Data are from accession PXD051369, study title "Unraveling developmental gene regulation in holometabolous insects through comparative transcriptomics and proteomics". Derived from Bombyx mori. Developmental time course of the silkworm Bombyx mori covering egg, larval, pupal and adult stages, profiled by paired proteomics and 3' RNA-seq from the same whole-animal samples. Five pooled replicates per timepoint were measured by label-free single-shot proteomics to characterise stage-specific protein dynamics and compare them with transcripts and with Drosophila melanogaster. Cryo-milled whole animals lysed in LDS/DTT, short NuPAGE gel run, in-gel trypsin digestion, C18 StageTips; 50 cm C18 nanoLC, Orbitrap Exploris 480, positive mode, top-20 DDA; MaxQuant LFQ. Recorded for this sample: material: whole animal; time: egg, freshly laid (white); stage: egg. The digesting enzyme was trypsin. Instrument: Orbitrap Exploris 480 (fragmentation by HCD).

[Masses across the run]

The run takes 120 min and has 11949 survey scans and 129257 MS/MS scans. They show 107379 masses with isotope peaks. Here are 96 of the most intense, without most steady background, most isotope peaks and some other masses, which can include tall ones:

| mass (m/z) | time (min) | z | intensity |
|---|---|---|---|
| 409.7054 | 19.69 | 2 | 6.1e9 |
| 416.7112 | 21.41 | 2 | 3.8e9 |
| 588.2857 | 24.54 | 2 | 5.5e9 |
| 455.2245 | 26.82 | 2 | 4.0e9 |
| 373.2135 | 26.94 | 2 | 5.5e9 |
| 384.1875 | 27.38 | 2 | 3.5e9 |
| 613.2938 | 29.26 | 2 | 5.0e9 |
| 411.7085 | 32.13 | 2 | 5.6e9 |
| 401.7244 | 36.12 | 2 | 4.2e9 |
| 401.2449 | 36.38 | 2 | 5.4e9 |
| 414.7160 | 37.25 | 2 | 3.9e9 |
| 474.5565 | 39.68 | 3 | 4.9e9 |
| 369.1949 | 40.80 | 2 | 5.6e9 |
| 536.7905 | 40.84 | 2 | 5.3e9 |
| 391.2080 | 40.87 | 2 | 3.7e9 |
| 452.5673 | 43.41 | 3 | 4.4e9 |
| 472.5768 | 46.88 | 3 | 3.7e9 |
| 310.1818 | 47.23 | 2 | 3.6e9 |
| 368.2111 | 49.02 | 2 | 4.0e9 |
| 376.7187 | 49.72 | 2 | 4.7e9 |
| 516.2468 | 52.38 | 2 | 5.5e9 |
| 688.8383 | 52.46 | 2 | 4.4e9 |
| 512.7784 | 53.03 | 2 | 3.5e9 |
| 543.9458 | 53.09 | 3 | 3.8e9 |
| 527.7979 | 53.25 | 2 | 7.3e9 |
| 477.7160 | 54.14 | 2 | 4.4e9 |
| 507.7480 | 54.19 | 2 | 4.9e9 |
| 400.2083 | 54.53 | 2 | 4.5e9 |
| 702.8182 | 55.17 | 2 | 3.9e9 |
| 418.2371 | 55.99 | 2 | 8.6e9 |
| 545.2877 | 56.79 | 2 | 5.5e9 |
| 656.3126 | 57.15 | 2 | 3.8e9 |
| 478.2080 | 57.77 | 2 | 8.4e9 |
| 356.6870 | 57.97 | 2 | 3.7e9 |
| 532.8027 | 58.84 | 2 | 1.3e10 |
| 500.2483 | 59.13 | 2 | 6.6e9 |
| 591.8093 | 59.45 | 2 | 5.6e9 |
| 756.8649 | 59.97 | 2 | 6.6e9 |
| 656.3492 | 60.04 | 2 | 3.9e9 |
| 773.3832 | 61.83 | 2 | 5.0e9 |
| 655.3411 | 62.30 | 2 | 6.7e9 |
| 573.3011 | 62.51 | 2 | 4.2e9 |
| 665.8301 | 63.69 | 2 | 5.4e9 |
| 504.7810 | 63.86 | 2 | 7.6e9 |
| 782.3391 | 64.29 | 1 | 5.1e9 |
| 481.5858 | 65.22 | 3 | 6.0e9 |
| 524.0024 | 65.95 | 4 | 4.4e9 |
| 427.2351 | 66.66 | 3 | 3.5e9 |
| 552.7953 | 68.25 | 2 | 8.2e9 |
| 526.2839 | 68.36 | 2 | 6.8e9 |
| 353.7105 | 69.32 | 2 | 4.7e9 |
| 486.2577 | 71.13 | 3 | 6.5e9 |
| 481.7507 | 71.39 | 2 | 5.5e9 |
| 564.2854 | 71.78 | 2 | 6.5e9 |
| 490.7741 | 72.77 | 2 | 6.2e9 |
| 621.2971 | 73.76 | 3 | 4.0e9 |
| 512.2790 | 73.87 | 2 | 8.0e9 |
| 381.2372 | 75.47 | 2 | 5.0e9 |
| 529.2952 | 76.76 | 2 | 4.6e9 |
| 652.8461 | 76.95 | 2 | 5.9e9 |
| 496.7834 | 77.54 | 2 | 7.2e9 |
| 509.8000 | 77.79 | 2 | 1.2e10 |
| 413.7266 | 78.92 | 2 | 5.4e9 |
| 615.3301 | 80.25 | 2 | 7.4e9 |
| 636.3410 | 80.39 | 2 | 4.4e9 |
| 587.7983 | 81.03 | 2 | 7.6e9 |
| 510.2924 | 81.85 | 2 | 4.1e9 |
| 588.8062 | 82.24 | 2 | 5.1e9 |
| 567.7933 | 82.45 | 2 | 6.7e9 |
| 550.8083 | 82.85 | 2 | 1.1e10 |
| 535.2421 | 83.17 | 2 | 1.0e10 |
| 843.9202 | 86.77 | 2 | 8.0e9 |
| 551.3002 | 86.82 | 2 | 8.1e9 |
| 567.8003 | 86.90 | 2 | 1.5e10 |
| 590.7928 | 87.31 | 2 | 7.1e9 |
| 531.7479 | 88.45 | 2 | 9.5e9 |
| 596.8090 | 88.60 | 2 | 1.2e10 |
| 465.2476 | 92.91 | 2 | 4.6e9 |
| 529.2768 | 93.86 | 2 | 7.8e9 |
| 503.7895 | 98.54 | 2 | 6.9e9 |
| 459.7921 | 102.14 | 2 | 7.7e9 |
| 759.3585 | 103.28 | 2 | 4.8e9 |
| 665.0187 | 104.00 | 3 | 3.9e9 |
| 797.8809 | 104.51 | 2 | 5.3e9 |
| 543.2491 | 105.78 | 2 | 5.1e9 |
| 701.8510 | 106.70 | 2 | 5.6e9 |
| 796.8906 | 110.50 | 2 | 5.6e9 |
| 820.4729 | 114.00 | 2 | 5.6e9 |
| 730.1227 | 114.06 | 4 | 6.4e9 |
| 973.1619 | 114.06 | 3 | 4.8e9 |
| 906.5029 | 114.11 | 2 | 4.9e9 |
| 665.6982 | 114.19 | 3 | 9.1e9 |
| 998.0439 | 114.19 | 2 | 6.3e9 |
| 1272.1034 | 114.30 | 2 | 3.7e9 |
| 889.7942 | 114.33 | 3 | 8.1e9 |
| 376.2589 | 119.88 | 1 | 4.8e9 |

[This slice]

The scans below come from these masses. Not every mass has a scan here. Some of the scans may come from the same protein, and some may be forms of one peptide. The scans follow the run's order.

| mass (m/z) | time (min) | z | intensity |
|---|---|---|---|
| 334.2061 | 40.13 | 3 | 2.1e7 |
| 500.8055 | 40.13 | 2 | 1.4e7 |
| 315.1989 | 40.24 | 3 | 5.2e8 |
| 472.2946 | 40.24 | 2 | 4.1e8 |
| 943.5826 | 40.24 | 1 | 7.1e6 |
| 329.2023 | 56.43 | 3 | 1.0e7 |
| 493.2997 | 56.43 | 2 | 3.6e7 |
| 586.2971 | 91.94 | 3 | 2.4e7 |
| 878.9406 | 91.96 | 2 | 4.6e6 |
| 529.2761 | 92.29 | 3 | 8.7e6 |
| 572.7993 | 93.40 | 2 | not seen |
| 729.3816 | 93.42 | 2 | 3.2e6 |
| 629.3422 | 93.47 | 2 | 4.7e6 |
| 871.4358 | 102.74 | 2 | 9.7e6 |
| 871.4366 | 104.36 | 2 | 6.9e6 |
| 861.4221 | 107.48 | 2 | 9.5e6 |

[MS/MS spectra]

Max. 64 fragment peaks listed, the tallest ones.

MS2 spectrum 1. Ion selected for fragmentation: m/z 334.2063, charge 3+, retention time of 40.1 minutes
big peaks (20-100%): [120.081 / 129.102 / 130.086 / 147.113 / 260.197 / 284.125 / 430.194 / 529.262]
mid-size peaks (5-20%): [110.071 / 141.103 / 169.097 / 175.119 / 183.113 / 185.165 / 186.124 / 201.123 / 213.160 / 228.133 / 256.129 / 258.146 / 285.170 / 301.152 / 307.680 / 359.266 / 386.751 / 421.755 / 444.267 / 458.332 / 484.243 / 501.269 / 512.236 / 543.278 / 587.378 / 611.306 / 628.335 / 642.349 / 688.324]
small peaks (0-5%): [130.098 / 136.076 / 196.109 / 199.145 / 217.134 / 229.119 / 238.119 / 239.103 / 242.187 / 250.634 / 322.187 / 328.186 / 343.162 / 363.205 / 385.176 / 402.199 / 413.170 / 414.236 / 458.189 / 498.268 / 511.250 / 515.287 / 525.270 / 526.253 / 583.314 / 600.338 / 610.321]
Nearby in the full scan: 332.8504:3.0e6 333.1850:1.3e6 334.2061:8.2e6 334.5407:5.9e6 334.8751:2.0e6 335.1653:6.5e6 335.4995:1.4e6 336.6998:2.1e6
Annotation: 147.113 (y1) | 260.197 (y2) | 359.266 (y3) | 458.332 (y4) | 587.378 (y5) | 386.751 (y6^2) | 444.267 (y7^2) | 229.119 (b2) | 414.236 (b3) | 543.278 (b4) | 642.349 (b5) | 129.102 (y1-H2O) | 130.086 (y1-NH3) | 242.187 (y2-H2O) | 525.270 (b4-H2O) | 526.253 (b4-NH3) | 201.123 (a2) | 515.287 (a4) | 185.165 (internal VI-CO) | 199.145 (internal VV) | 213.160 (internal VI) | 301.152 (internal DK(cam)) | 328.186 (internal EVV) | 430.194 (internal DK(cam)E) | 529.262 (internal DK(cam)EV)
Matches:
#1 LDK(cam)EVVIK: 90%

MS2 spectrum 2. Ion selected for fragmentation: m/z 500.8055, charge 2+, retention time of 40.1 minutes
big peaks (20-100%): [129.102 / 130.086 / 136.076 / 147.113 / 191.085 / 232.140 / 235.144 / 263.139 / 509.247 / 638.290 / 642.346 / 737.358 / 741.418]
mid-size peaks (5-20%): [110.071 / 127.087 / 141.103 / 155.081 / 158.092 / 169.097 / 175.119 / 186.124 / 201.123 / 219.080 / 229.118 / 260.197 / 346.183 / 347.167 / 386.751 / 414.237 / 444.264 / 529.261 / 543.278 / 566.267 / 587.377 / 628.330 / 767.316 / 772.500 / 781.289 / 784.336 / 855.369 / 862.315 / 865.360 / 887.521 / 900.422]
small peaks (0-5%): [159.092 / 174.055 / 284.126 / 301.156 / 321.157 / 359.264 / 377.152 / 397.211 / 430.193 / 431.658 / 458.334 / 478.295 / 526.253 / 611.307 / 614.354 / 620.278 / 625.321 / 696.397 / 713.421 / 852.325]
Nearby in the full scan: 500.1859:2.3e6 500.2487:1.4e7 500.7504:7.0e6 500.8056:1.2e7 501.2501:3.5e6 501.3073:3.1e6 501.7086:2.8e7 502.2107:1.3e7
Same neutral mass as scan 1, in a different charge state and at about the same time. The peaks in common include that scan's b5, y1, y2, y3, y4, y5, y6^2 and y7^2.
Annotation: 147.113 (y1) | 260.197 (y2) | 359.264 (y3) | 458.334 (y4) | 587.377 (y5) | 772.500 (y6) | 386.751 (y6^2) | 887.521 (y7) | 444.264 (y7^2) | 229.118 (b2) | 414.237 (b3) | 543.278 (b4) | 642.346 (b5) | 741.418 (b6) | 129.102 (y1-H2O) | 130.086 (y1-NH3) | 397.211 (b3-NH3) | 526.253 (b4-NH3) | 263.139 (b4-H2O^2) | 625.321 (b5-NH3) | 201.123 (a2) | 614.354 (a5) | 713.421 (a6) | 430.193 (internal DK(cam)E) | 529.261 (internal DK(cam)EV)
Matches:
#1 LDK(cam)EVVIK: 75%

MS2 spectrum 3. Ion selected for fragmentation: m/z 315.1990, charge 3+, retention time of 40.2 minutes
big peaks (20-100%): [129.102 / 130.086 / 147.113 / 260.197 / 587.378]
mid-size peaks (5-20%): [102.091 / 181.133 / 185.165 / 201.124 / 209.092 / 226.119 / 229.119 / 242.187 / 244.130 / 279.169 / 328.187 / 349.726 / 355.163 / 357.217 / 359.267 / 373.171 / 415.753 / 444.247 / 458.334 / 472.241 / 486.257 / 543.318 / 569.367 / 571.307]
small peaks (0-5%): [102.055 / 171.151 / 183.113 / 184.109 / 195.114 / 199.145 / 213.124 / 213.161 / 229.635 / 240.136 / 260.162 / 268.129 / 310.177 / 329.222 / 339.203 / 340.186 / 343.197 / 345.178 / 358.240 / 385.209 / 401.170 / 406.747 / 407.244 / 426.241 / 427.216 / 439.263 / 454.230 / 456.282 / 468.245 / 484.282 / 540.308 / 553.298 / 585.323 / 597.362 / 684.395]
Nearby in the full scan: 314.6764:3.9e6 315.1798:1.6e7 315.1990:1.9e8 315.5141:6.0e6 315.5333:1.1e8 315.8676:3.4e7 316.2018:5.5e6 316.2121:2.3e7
Compared with scan 1, this peptide measures about 57.02 Da lighter. The peaks in common include scan 1's b2, y1, y2, y3, y4 and y5. Moved by the same mass, divided by the ion's charge: that scan's b3 to 357.217, b4 to 486.257, b5 to 585.323, y6^2 to 358.240, y7^2 to 415.753.
Annotation: 147.113 (y1) | 260.197 (y2) | 359.267 (y3) | 458.334 (y4) | 587.378 (y5) | 358.240 (y6^2) | 415.753 (y7^2) | 229.119 (b2) | 357.217 (b3) | 486.257 (b4) | 585.323 (b5) | 684.395 (b6) | 129.102 (y1-H2O) | 130.086 (y1-NH3) | 242.187 (y2-H2O) | 569.367 (y5-H2O) | 349.726 (y6-NH3^2) | 406.747 (y7-H2O^2) | 407.244 (y7-NH3^2) | 339.203 (b3-H2O) | 340.186 (b3-NH3) | 468.245 (b4-H2O) | 201.124 (a2) | 329.222 (a3) | 171.151 (internal VV-CO) | 185.165 (internal VI-CO) | 199.145 (internal VV) | 213.161 (internal VI) | 244.130 (internal DK) | 310.177 (internal EVV-H2O) | 328.187 (internal EVV) | 355.163 (internal DKE-H2O) | 373.171 (internal DKE) | 456.282 (internal KEVV) | 472.241 (internal DKEV) | 102.055 (imm(E))
Matches:
#1 LDKEVVIK: 99%

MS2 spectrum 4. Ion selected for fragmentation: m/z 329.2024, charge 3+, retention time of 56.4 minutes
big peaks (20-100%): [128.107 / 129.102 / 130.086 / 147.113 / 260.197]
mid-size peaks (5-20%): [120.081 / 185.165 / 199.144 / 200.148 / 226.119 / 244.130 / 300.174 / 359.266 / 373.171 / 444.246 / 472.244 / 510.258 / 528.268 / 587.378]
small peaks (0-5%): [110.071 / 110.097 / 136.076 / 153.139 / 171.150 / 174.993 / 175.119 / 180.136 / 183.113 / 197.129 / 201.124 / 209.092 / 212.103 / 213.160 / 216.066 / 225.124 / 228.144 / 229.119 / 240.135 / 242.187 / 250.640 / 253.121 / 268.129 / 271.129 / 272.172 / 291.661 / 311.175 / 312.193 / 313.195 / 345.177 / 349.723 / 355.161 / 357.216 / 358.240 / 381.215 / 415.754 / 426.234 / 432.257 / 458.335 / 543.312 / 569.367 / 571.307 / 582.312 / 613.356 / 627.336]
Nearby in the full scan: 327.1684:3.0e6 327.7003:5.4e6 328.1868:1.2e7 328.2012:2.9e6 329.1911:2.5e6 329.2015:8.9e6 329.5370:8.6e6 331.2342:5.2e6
Relative to scan 1, the neutral mass is about 15.01 Da lighter. Shared peaks include that scan's y1, y2, y3, y4 and y5. Moved by the same mass: that scan's b4 to 528.268, b5 to 627.336.
Annotation: 147.113 (y1) | 260.197 (y2) | 359.266 (y3) | 180.136 (y3^2) | 458.335 (y4) | 587.378 (y5) | 358.240 (y6^2) | 415.754 (y7^2) | 271.129 (b2) | 528.268 (b4) | 627.336 (b5) | 129.102 (y1-H2O) | 130.086 (y1-NH3) | 242.187 (y2-H2O) | 569.367 (y5-H2O) | 349.723 (y6-NH3^2) | 253.121 (b2-H2O) | 381.215 (b3-H2O) | 510.258 (b4-H2O) | 128.107 (a1) | 171.150 (internal VV-CO) | 185.165 (internal VI-CO) | 199.144 (internal VV) | 201.124 (internal EV-CO) | 213.160 (internal VI) | 229.119 (internal EV) | 244.130 (internal DK) | 355.161 (internal DKE-H2O) | 357.216 (internal KEV) | 373.171 (internal DKE) | 472.244 (internal DKEV)
Matches:
#1 (ac)-LDKEVVIK: 90%

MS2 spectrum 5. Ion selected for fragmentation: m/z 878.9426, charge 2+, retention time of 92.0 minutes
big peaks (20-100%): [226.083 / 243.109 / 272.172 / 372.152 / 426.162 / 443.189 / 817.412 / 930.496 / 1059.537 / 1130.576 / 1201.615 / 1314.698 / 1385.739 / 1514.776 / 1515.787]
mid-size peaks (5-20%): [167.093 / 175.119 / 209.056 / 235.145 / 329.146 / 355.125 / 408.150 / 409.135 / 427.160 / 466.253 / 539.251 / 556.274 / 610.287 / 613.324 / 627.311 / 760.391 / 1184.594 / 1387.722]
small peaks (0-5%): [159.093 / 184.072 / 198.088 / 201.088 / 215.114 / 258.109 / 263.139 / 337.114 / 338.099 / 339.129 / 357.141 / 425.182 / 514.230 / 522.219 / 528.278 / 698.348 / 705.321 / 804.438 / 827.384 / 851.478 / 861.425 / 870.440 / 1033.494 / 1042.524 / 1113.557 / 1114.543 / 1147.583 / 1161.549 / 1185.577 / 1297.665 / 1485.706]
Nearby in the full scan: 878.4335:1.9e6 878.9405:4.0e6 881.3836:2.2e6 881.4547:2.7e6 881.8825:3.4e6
Annotation: 175.119 (y1) | 272.172 (y2) | 466.253 (y3) | 613.324 (y4) | 760.391 (y5) | 817.412 (y6) | 930.496 (y7) | 1059.537 (y8) | 1130.576 (y9) | 1201.615 (y10) | 1314.698 (y11) | 1385.739 (y12) | 1514.776 (y13) | 243.109 (b2) | 372.152 (b3) | 443.189 (b4) | 556.274 (b5) | 627.311 (b6) | 698.348 (b7) | 827.384 (b8) | 1485.706 (b13) | 1113.557 (y9-NH3) | 1184.594 (y10-NH3) | 1297.665 (y11-NH3) | 226.083 (b2-NH3) | 355.125 (b3-NH3) | 425.182 (b4-H2O) | 426.162 (b4-NH3) | 539.251 (b5-NH3) | 610.287 (b6-NH3) | 215.114 (a2) | 528.278 (a5) | 201.088 (internal EA) | 258.109 (internal QE) | 329.146 (internal QEA) | 1515.787 (y13 M+1)
Matches:
#1 NQEAIAAEIGFFH(cam)PR: 90%

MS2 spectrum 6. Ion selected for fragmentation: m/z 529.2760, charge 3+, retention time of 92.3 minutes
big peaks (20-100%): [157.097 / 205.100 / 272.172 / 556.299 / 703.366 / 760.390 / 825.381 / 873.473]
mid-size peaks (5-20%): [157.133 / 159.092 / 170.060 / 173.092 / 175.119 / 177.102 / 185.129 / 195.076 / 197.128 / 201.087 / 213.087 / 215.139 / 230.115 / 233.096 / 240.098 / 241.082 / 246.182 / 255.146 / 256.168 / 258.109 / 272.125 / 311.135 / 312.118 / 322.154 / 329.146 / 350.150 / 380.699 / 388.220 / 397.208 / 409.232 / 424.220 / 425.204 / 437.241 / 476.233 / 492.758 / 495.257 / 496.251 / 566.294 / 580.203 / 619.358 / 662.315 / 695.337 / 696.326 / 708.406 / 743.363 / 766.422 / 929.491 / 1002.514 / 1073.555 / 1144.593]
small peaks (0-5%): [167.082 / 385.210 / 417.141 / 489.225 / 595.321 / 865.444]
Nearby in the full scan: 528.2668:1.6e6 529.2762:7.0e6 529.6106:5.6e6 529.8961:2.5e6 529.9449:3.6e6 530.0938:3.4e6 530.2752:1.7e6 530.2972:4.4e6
Annotation: 175.119 (y1) | 272.172 (y2) | 409.232 (y3) | 556.299 (y4) | 703.366 (y5) | 760.390 (y6) | 380.699 (y6^2) | 873.473 (y7) | 437.241 (y7^2) | 1002.514 (y8) | 1073.555 (y9) | 1144.593 (y10) | 258.109 (b2) | 329.146 (b3) | 255.146 (y2-NH3) | 743.363 (y6-NH3) | 492.758 (y8-H2O^2) | 240.098 (b2-H2O) | 241.082 (b2-NH3) | 311.135 (b3-H2O) | 312.118 (b3-NH3) | 424.220 (b4-H2O) | 425.204 (b4-NH3) | 495.257 (b5-H2O) | 566.294 (b6-H2O) | 695.337 (b7-H2O) | 696.326 (b7-NH3) | 865.444 (b9-H2O) | 230.115 (a2) | 157.133 (internal AI-CO) | 173.092 (internal EA-CO) | 185.129 (internal AI) | 201.087 (internal EA) | 256.168 (internal AIA) | 272.125 (internal AAE) | 385.210 (internal EAIA) | 489.225 (internal GFFH)
Matches:
#1 QEAIAAEIGFFHPR: 99%

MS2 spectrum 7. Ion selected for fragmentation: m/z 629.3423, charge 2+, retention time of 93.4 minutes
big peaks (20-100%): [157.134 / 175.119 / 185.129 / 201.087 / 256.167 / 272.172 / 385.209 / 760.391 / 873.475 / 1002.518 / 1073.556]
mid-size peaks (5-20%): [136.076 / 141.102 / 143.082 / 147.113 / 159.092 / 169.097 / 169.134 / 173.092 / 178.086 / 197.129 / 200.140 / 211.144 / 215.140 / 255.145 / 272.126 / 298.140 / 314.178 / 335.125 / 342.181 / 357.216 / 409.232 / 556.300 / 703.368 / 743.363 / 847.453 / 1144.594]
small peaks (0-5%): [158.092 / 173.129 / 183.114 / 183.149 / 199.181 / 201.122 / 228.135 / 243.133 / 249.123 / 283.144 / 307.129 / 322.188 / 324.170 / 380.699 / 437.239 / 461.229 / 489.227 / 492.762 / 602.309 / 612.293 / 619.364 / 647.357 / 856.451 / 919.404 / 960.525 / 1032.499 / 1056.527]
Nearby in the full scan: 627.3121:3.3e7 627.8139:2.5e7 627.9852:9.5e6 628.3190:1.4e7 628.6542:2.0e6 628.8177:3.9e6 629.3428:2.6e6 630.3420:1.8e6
Compared with scan 6, the neutral mass is about 328.14 Da lighter. The peaks in common include scan 6's y5, y6, y6^2, y7, y7^2, y8, y9 and y10.
Annotation: 175.119 (y1) | 272.172 (y2) | 409.232 (y3) | 556.300 (y4) | 703.368 (y5) | 760.391 (y6) | 380.699 (y6^2) | 873.475 (y7) | 437.239 (y7^2) | 1002.518 (y8) | 1073.556 (y9) | 1144.594 (y10) | 185.129 (b2) | 256.167 (b3) | 385.209 (b4) | 158.092 (y1-NH3) | 255.145 (y2-NH3) | 743.363 (y6-NH3) | 856.451 (y7-NH3) | 492.762 (y8-H2O^2) | 1056.527 (y9-NH3) | 157.134 (a2) | 357.216 (a4) | 143.082 (internal AA) | 173.092 (internal AE-CO) | 201.087 (internal AE) | 215.140 (internal EI-CO) | 243.133 (internal EI) | 272.126 (internal AAE) | 489.227 (internal GFFH)
Matches:
#1 IAAEIGFFHPR: 99%

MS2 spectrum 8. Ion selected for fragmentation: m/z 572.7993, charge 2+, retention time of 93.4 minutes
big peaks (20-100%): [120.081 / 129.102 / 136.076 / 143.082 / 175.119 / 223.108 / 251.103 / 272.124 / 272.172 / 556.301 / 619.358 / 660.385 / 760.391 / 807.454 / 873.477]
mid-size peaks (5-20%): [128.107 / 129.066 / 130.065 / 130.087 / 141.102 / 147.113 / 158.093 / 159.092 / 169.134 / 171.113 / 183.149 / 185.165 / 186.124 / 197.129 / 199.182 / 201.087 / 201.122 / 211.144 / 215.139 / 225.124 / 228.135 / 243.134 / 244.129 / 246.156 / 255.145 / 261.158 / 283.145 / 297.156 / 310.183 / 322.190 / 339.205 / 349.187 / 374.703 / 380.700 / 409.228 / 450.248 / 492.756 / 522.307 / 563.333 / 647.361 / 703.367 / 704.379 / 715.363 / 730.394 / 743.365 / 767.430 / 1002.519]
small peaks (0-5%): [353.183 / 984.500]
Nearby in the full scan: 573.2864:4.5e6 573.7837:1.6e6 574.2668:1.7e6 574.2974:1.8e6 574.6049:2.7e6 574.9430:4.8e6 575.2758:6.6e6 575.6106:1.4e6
Against scan 7, the neutral mass is about 113.09 Da lighter. Shared peaks include that scan's y2, y3, y4, y5, y6, y6^2, y7 and y8. Shifted by that mass: that scan's b3 to 143.082 (b2 here), b4 to 272.124 (b3 here).
Annotation: 175.119 (y1) | 272.172 (y2) | 409.228 (y3) | 556.301 (y4) | 703.367 (y5) | 760.391 (y6) | 380.700 (y6^2) | 873.477 (y7) | 1002.519 (y8) | 143.082 (b2) | 272.124 (b3) | 158.093 (y1-NH3) | 255.145 (y2-NH3) | 743.365 (y6-NH3) | 984.500 (y8-H2O) | 492.756 (y8-H2O^2) | 244.129 (a3) | 171.113 (internal IG) | 201.087 (internal AE) | 215.139 (internal EI-CO) | 225.124 (internal EI-H2O) | 243.134 (internal EI) | 120.081 (imm(F))
Matches:
#1 AAEIGFFHPR: 99%

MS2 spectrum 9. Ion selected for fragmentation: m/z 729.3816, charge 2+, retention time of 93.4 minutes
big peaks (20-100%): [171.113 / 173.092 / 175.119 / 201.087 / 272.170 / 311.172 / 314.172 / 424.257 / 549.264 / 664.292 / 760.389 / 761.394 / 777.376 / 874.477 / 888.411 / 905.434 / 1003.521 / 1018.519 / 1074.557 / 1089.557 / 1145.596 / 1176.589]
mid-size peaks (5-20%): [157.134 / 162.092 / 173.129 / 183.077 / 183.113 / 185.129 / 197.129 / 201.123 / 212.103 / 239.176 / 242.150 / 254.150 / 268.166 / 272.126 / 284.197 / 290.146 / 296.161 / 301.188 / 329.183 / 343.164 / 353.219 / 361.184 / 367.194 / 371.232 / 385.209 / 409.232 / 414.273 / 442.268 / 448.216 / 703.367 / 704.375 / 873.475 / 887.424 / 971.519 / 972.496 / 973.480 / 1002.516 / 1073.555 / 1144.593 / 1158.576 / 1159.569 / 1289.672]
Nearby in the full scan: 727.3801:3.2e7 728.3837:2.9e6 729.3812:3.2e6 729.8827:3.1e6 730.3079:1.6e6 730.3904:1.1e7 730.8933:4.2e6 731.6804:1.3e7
Compared with scan 6, the neutral mass is about 128.06 Da lighter. Recurring here: that scan's y2, y3, y5, y6, y7, y8, y9 and y10. Moved by the same mass: that scan's b3 to 201.087 (b2 here).
Annotation: 175.119 (y1) | 272.170 (y2) | 409.232 (y3) | 703.367 (y5) | 760.389 (y6) | 873.475 (y7) | 1002.516 (y8) | 1073.555 (y9) | 1144.593 (y10) | 201.087 (b2) | 314.172 (b3) | 385.209 (b4) | 183.077 (b2-H2O) | 296.161 (b3-H2O) | 173.092 (a2) | 272.126 (internal AAE)
Matches:
#1 EAIAAEIGFFHPR: 99%

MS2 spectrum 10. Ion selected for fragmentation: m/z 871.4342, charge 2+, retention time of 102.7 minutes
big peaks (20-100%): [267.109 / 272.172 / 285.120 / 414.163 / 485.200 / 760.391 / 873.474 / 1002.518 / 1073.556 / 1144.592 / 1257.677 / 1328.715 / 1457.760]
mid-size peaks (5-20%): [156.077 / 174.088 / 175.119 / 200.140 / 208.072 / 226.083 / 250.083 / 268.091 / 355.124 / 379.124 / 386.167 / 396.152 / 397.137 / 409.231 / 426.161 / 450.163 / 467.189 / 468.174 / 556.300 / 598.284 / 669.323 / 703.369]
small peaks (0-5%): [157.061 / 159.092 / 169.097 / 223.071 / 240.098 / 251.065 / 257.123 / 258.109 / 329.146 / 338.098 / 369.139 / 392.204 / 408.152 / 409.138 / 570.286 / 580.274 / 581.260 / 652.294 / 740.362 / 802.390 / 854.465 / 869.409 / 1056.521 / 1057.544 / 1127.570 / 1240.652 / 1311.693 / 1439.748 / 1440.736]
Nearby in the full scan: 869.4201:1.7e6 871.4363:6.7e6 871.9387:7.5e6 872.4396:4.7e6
Annotation: 175.119 (y1) | 272.172 (y2) | 409.231 (y3) | 556.300 (y4) | 703.369 (y5) | 760.391 (y6) | 873.474 (y7) | 1002.518 (y8) | 1073.556 (y9) | 1144.592 (y10) | 1257.677 (y11) | 1328.715 (y12) | 1457.760 (y13) | 157.061 (b1) | 285.120 (b2) | 414.163 (b3) | 485.200 (b4) | 598.284 (b5) | 669.323 (b6) | 740.362 (b7) | 869.409 (b8) | 392.204 (y3-NH3) | 1056.521 (y9-NH3) | 1127.570 (y10-NH3) | 1240.652 (y11-NH3) | 1311.693 (y12-NH3) | 1439.748 (y13-H2O) | 1440.736 (y13-NH3) | 267.109 (b2-H2O) | 268.091 (b2-NH3) | 396.152 (b3-H2O) | 397.137 (b3-NH3) | 467.189 (b4-H2O) | 468.174 (b4-NH3) | 580.274 (b5-H2O) | 581.260 (b5-NH3) | 652.294 (b6-NH3) | 257.123 (a2) | 386.167 (a3) | 570.286 (a5) | 240.098 (internal QE-H2O) | 258.109 (internal QE) | 329.146 (internal QEA)
Matches:
#1 (ac)-NQEAIAAEIGFFHPR: 45%

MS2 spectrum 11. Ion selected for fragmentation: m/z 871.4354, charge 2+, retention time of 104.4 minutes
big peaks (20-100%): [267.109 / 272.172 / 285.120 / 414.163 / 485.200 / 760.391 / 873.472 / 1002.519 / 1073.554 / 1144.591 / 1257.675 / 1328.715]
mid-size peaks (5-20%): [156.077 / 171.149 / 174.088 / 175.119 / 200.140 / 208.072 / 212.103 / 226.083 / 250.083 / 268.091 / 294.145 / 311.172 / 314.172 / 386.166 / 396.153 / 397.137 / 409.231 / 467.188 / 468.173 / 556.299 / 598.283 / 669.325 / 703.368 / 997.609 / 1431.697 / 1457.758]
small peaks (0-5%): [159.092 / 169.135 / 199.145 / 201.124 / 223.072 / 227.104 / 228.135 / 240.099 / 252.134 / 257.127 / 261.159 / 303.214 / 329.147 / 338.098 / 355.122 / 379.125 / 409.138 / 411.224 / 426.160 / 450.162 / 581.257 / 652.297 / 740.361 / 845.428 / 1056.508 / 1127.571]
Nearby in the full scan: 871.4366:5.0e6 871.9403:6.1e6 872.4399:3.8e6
Relative to scan 6, this peptide measures about 156.05 Da heavier. Recurring here: scan 6's y3, y4, y5, y6, y7, y8, y9 and y10. Shifted by that mass: scan 6's b2 to 414.163 (b3 here), b3 to 485.200 (b4 here).
Annotation: 175.119 (y1) | 272.172 (y2) | 409.231 (y3) | 556.299 (y4) | 703.368 (y5) | 760.391 (y6) | 873.472 (y7) | 1002.519 (y8) | 1073.554 (y9) | 1144.591 (y10) | 1257.675 (y11) | 1328.715 (y12) | 1457.758 (y13) | 285.120 (b2) | 414.163 (b3) | 485.200 (b4) | 598.283 (b5) | 669.325 (b6) | 740.361 (b7) | 1127.571 (y10-NH3) | 267.109 (b2-H2O) | 268.091 (b2-NH3) | 396.153 (b3-H2O) | 397.137 (b3-NH3) | 467.188 (b4-H2O) | 468.173 (b4-NH3) | 581.257 (b5-NH3) | 652.297 (b6-NH3) | 257.127 (a2) | 386.166 (a3) | 314.172 (internal EAI) | 329.147 (internal QEA)
Matches:
#1 (ac)-NQEAIAAEIGFFHPR: 50%

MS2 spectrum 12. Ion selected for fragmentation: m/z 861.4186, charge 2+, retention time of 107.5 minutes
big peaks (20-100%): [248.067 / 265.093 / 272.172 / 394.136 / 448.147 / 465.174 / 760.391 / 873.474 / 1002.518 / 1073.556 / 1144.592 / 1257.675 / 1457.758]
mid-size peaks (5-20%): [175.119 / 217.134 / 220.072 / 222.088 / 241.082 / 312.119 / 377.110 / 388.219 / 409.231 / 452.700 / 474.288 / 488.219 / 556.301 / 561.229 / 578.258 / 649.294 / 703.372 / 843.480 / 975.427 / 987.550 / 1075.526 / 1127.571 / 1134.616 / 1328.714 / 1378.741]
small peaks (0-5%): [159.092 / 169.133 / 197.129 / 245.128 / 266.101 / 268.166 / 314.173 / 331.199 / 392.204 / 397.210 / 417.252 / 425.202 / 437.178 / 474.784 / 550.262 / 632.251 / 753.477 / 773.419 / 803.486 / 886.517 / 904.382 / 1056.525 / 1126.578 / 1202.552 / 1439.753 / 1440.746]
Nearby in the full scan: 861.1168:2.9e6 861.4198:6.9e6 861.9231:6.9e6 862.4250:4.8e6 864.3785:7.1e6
Annotation: nothing assigned
Matches: no confident match

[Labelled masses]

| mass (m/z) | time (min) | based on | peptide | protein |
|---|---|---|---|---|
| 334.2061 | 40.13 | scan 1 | LDK(cam)EVVIK | I |
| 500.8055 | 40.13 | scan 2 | LDK(cam)EVVIK (uncertain) | I, if the peptide is right |
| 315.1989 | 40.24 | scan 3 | LDKEVVIK | I |
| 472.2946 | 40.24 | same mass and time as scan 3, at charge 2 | LDKEVVIK | I |
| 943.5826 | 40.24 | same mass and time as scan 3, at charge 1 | LDKEVVIK | I |
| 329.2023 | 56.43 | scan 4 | (ac)-LDKEVVIK | I |
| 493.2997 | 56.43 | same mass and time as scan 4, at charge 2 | (ac)-LDKEVVIK | I |
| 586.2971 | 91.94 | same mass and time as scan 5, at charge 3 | NQEAIAAEIGFFH(cam)PR | I |
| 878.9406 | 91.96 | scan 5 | NQEAIAAEIGFFH(cam)PR | I |
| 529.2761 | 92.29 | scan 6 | QEAIAAEIGFFHPR | I |
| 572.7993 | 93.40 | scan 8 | AAEIGFFHPR | I |
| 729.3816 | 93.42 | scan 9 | EAIAAEIGFFHPR | I |
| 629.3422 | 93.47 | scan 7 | IAAEIGFFHPR | I |
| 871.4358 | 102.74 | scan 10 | (ac)-NQEAIAAEIGFFHPR (only a guess) | I, if the peptide is right |
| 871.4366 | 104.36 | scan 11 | (ac)-NQEAIAAEIGFFHPR (uncertain) | I, if the peptide is right |
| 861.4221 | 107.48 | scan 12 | unknown | - |

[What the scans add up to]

- Scans 1, 3, 4, 5, 6, 7, 8 and 9: 6 peptides of Apolipophorin protein (I, G1UIS8). These scans cover residues 2203-2225 of its 3317 residues. Scans 2, 10 and 11 may belong here too.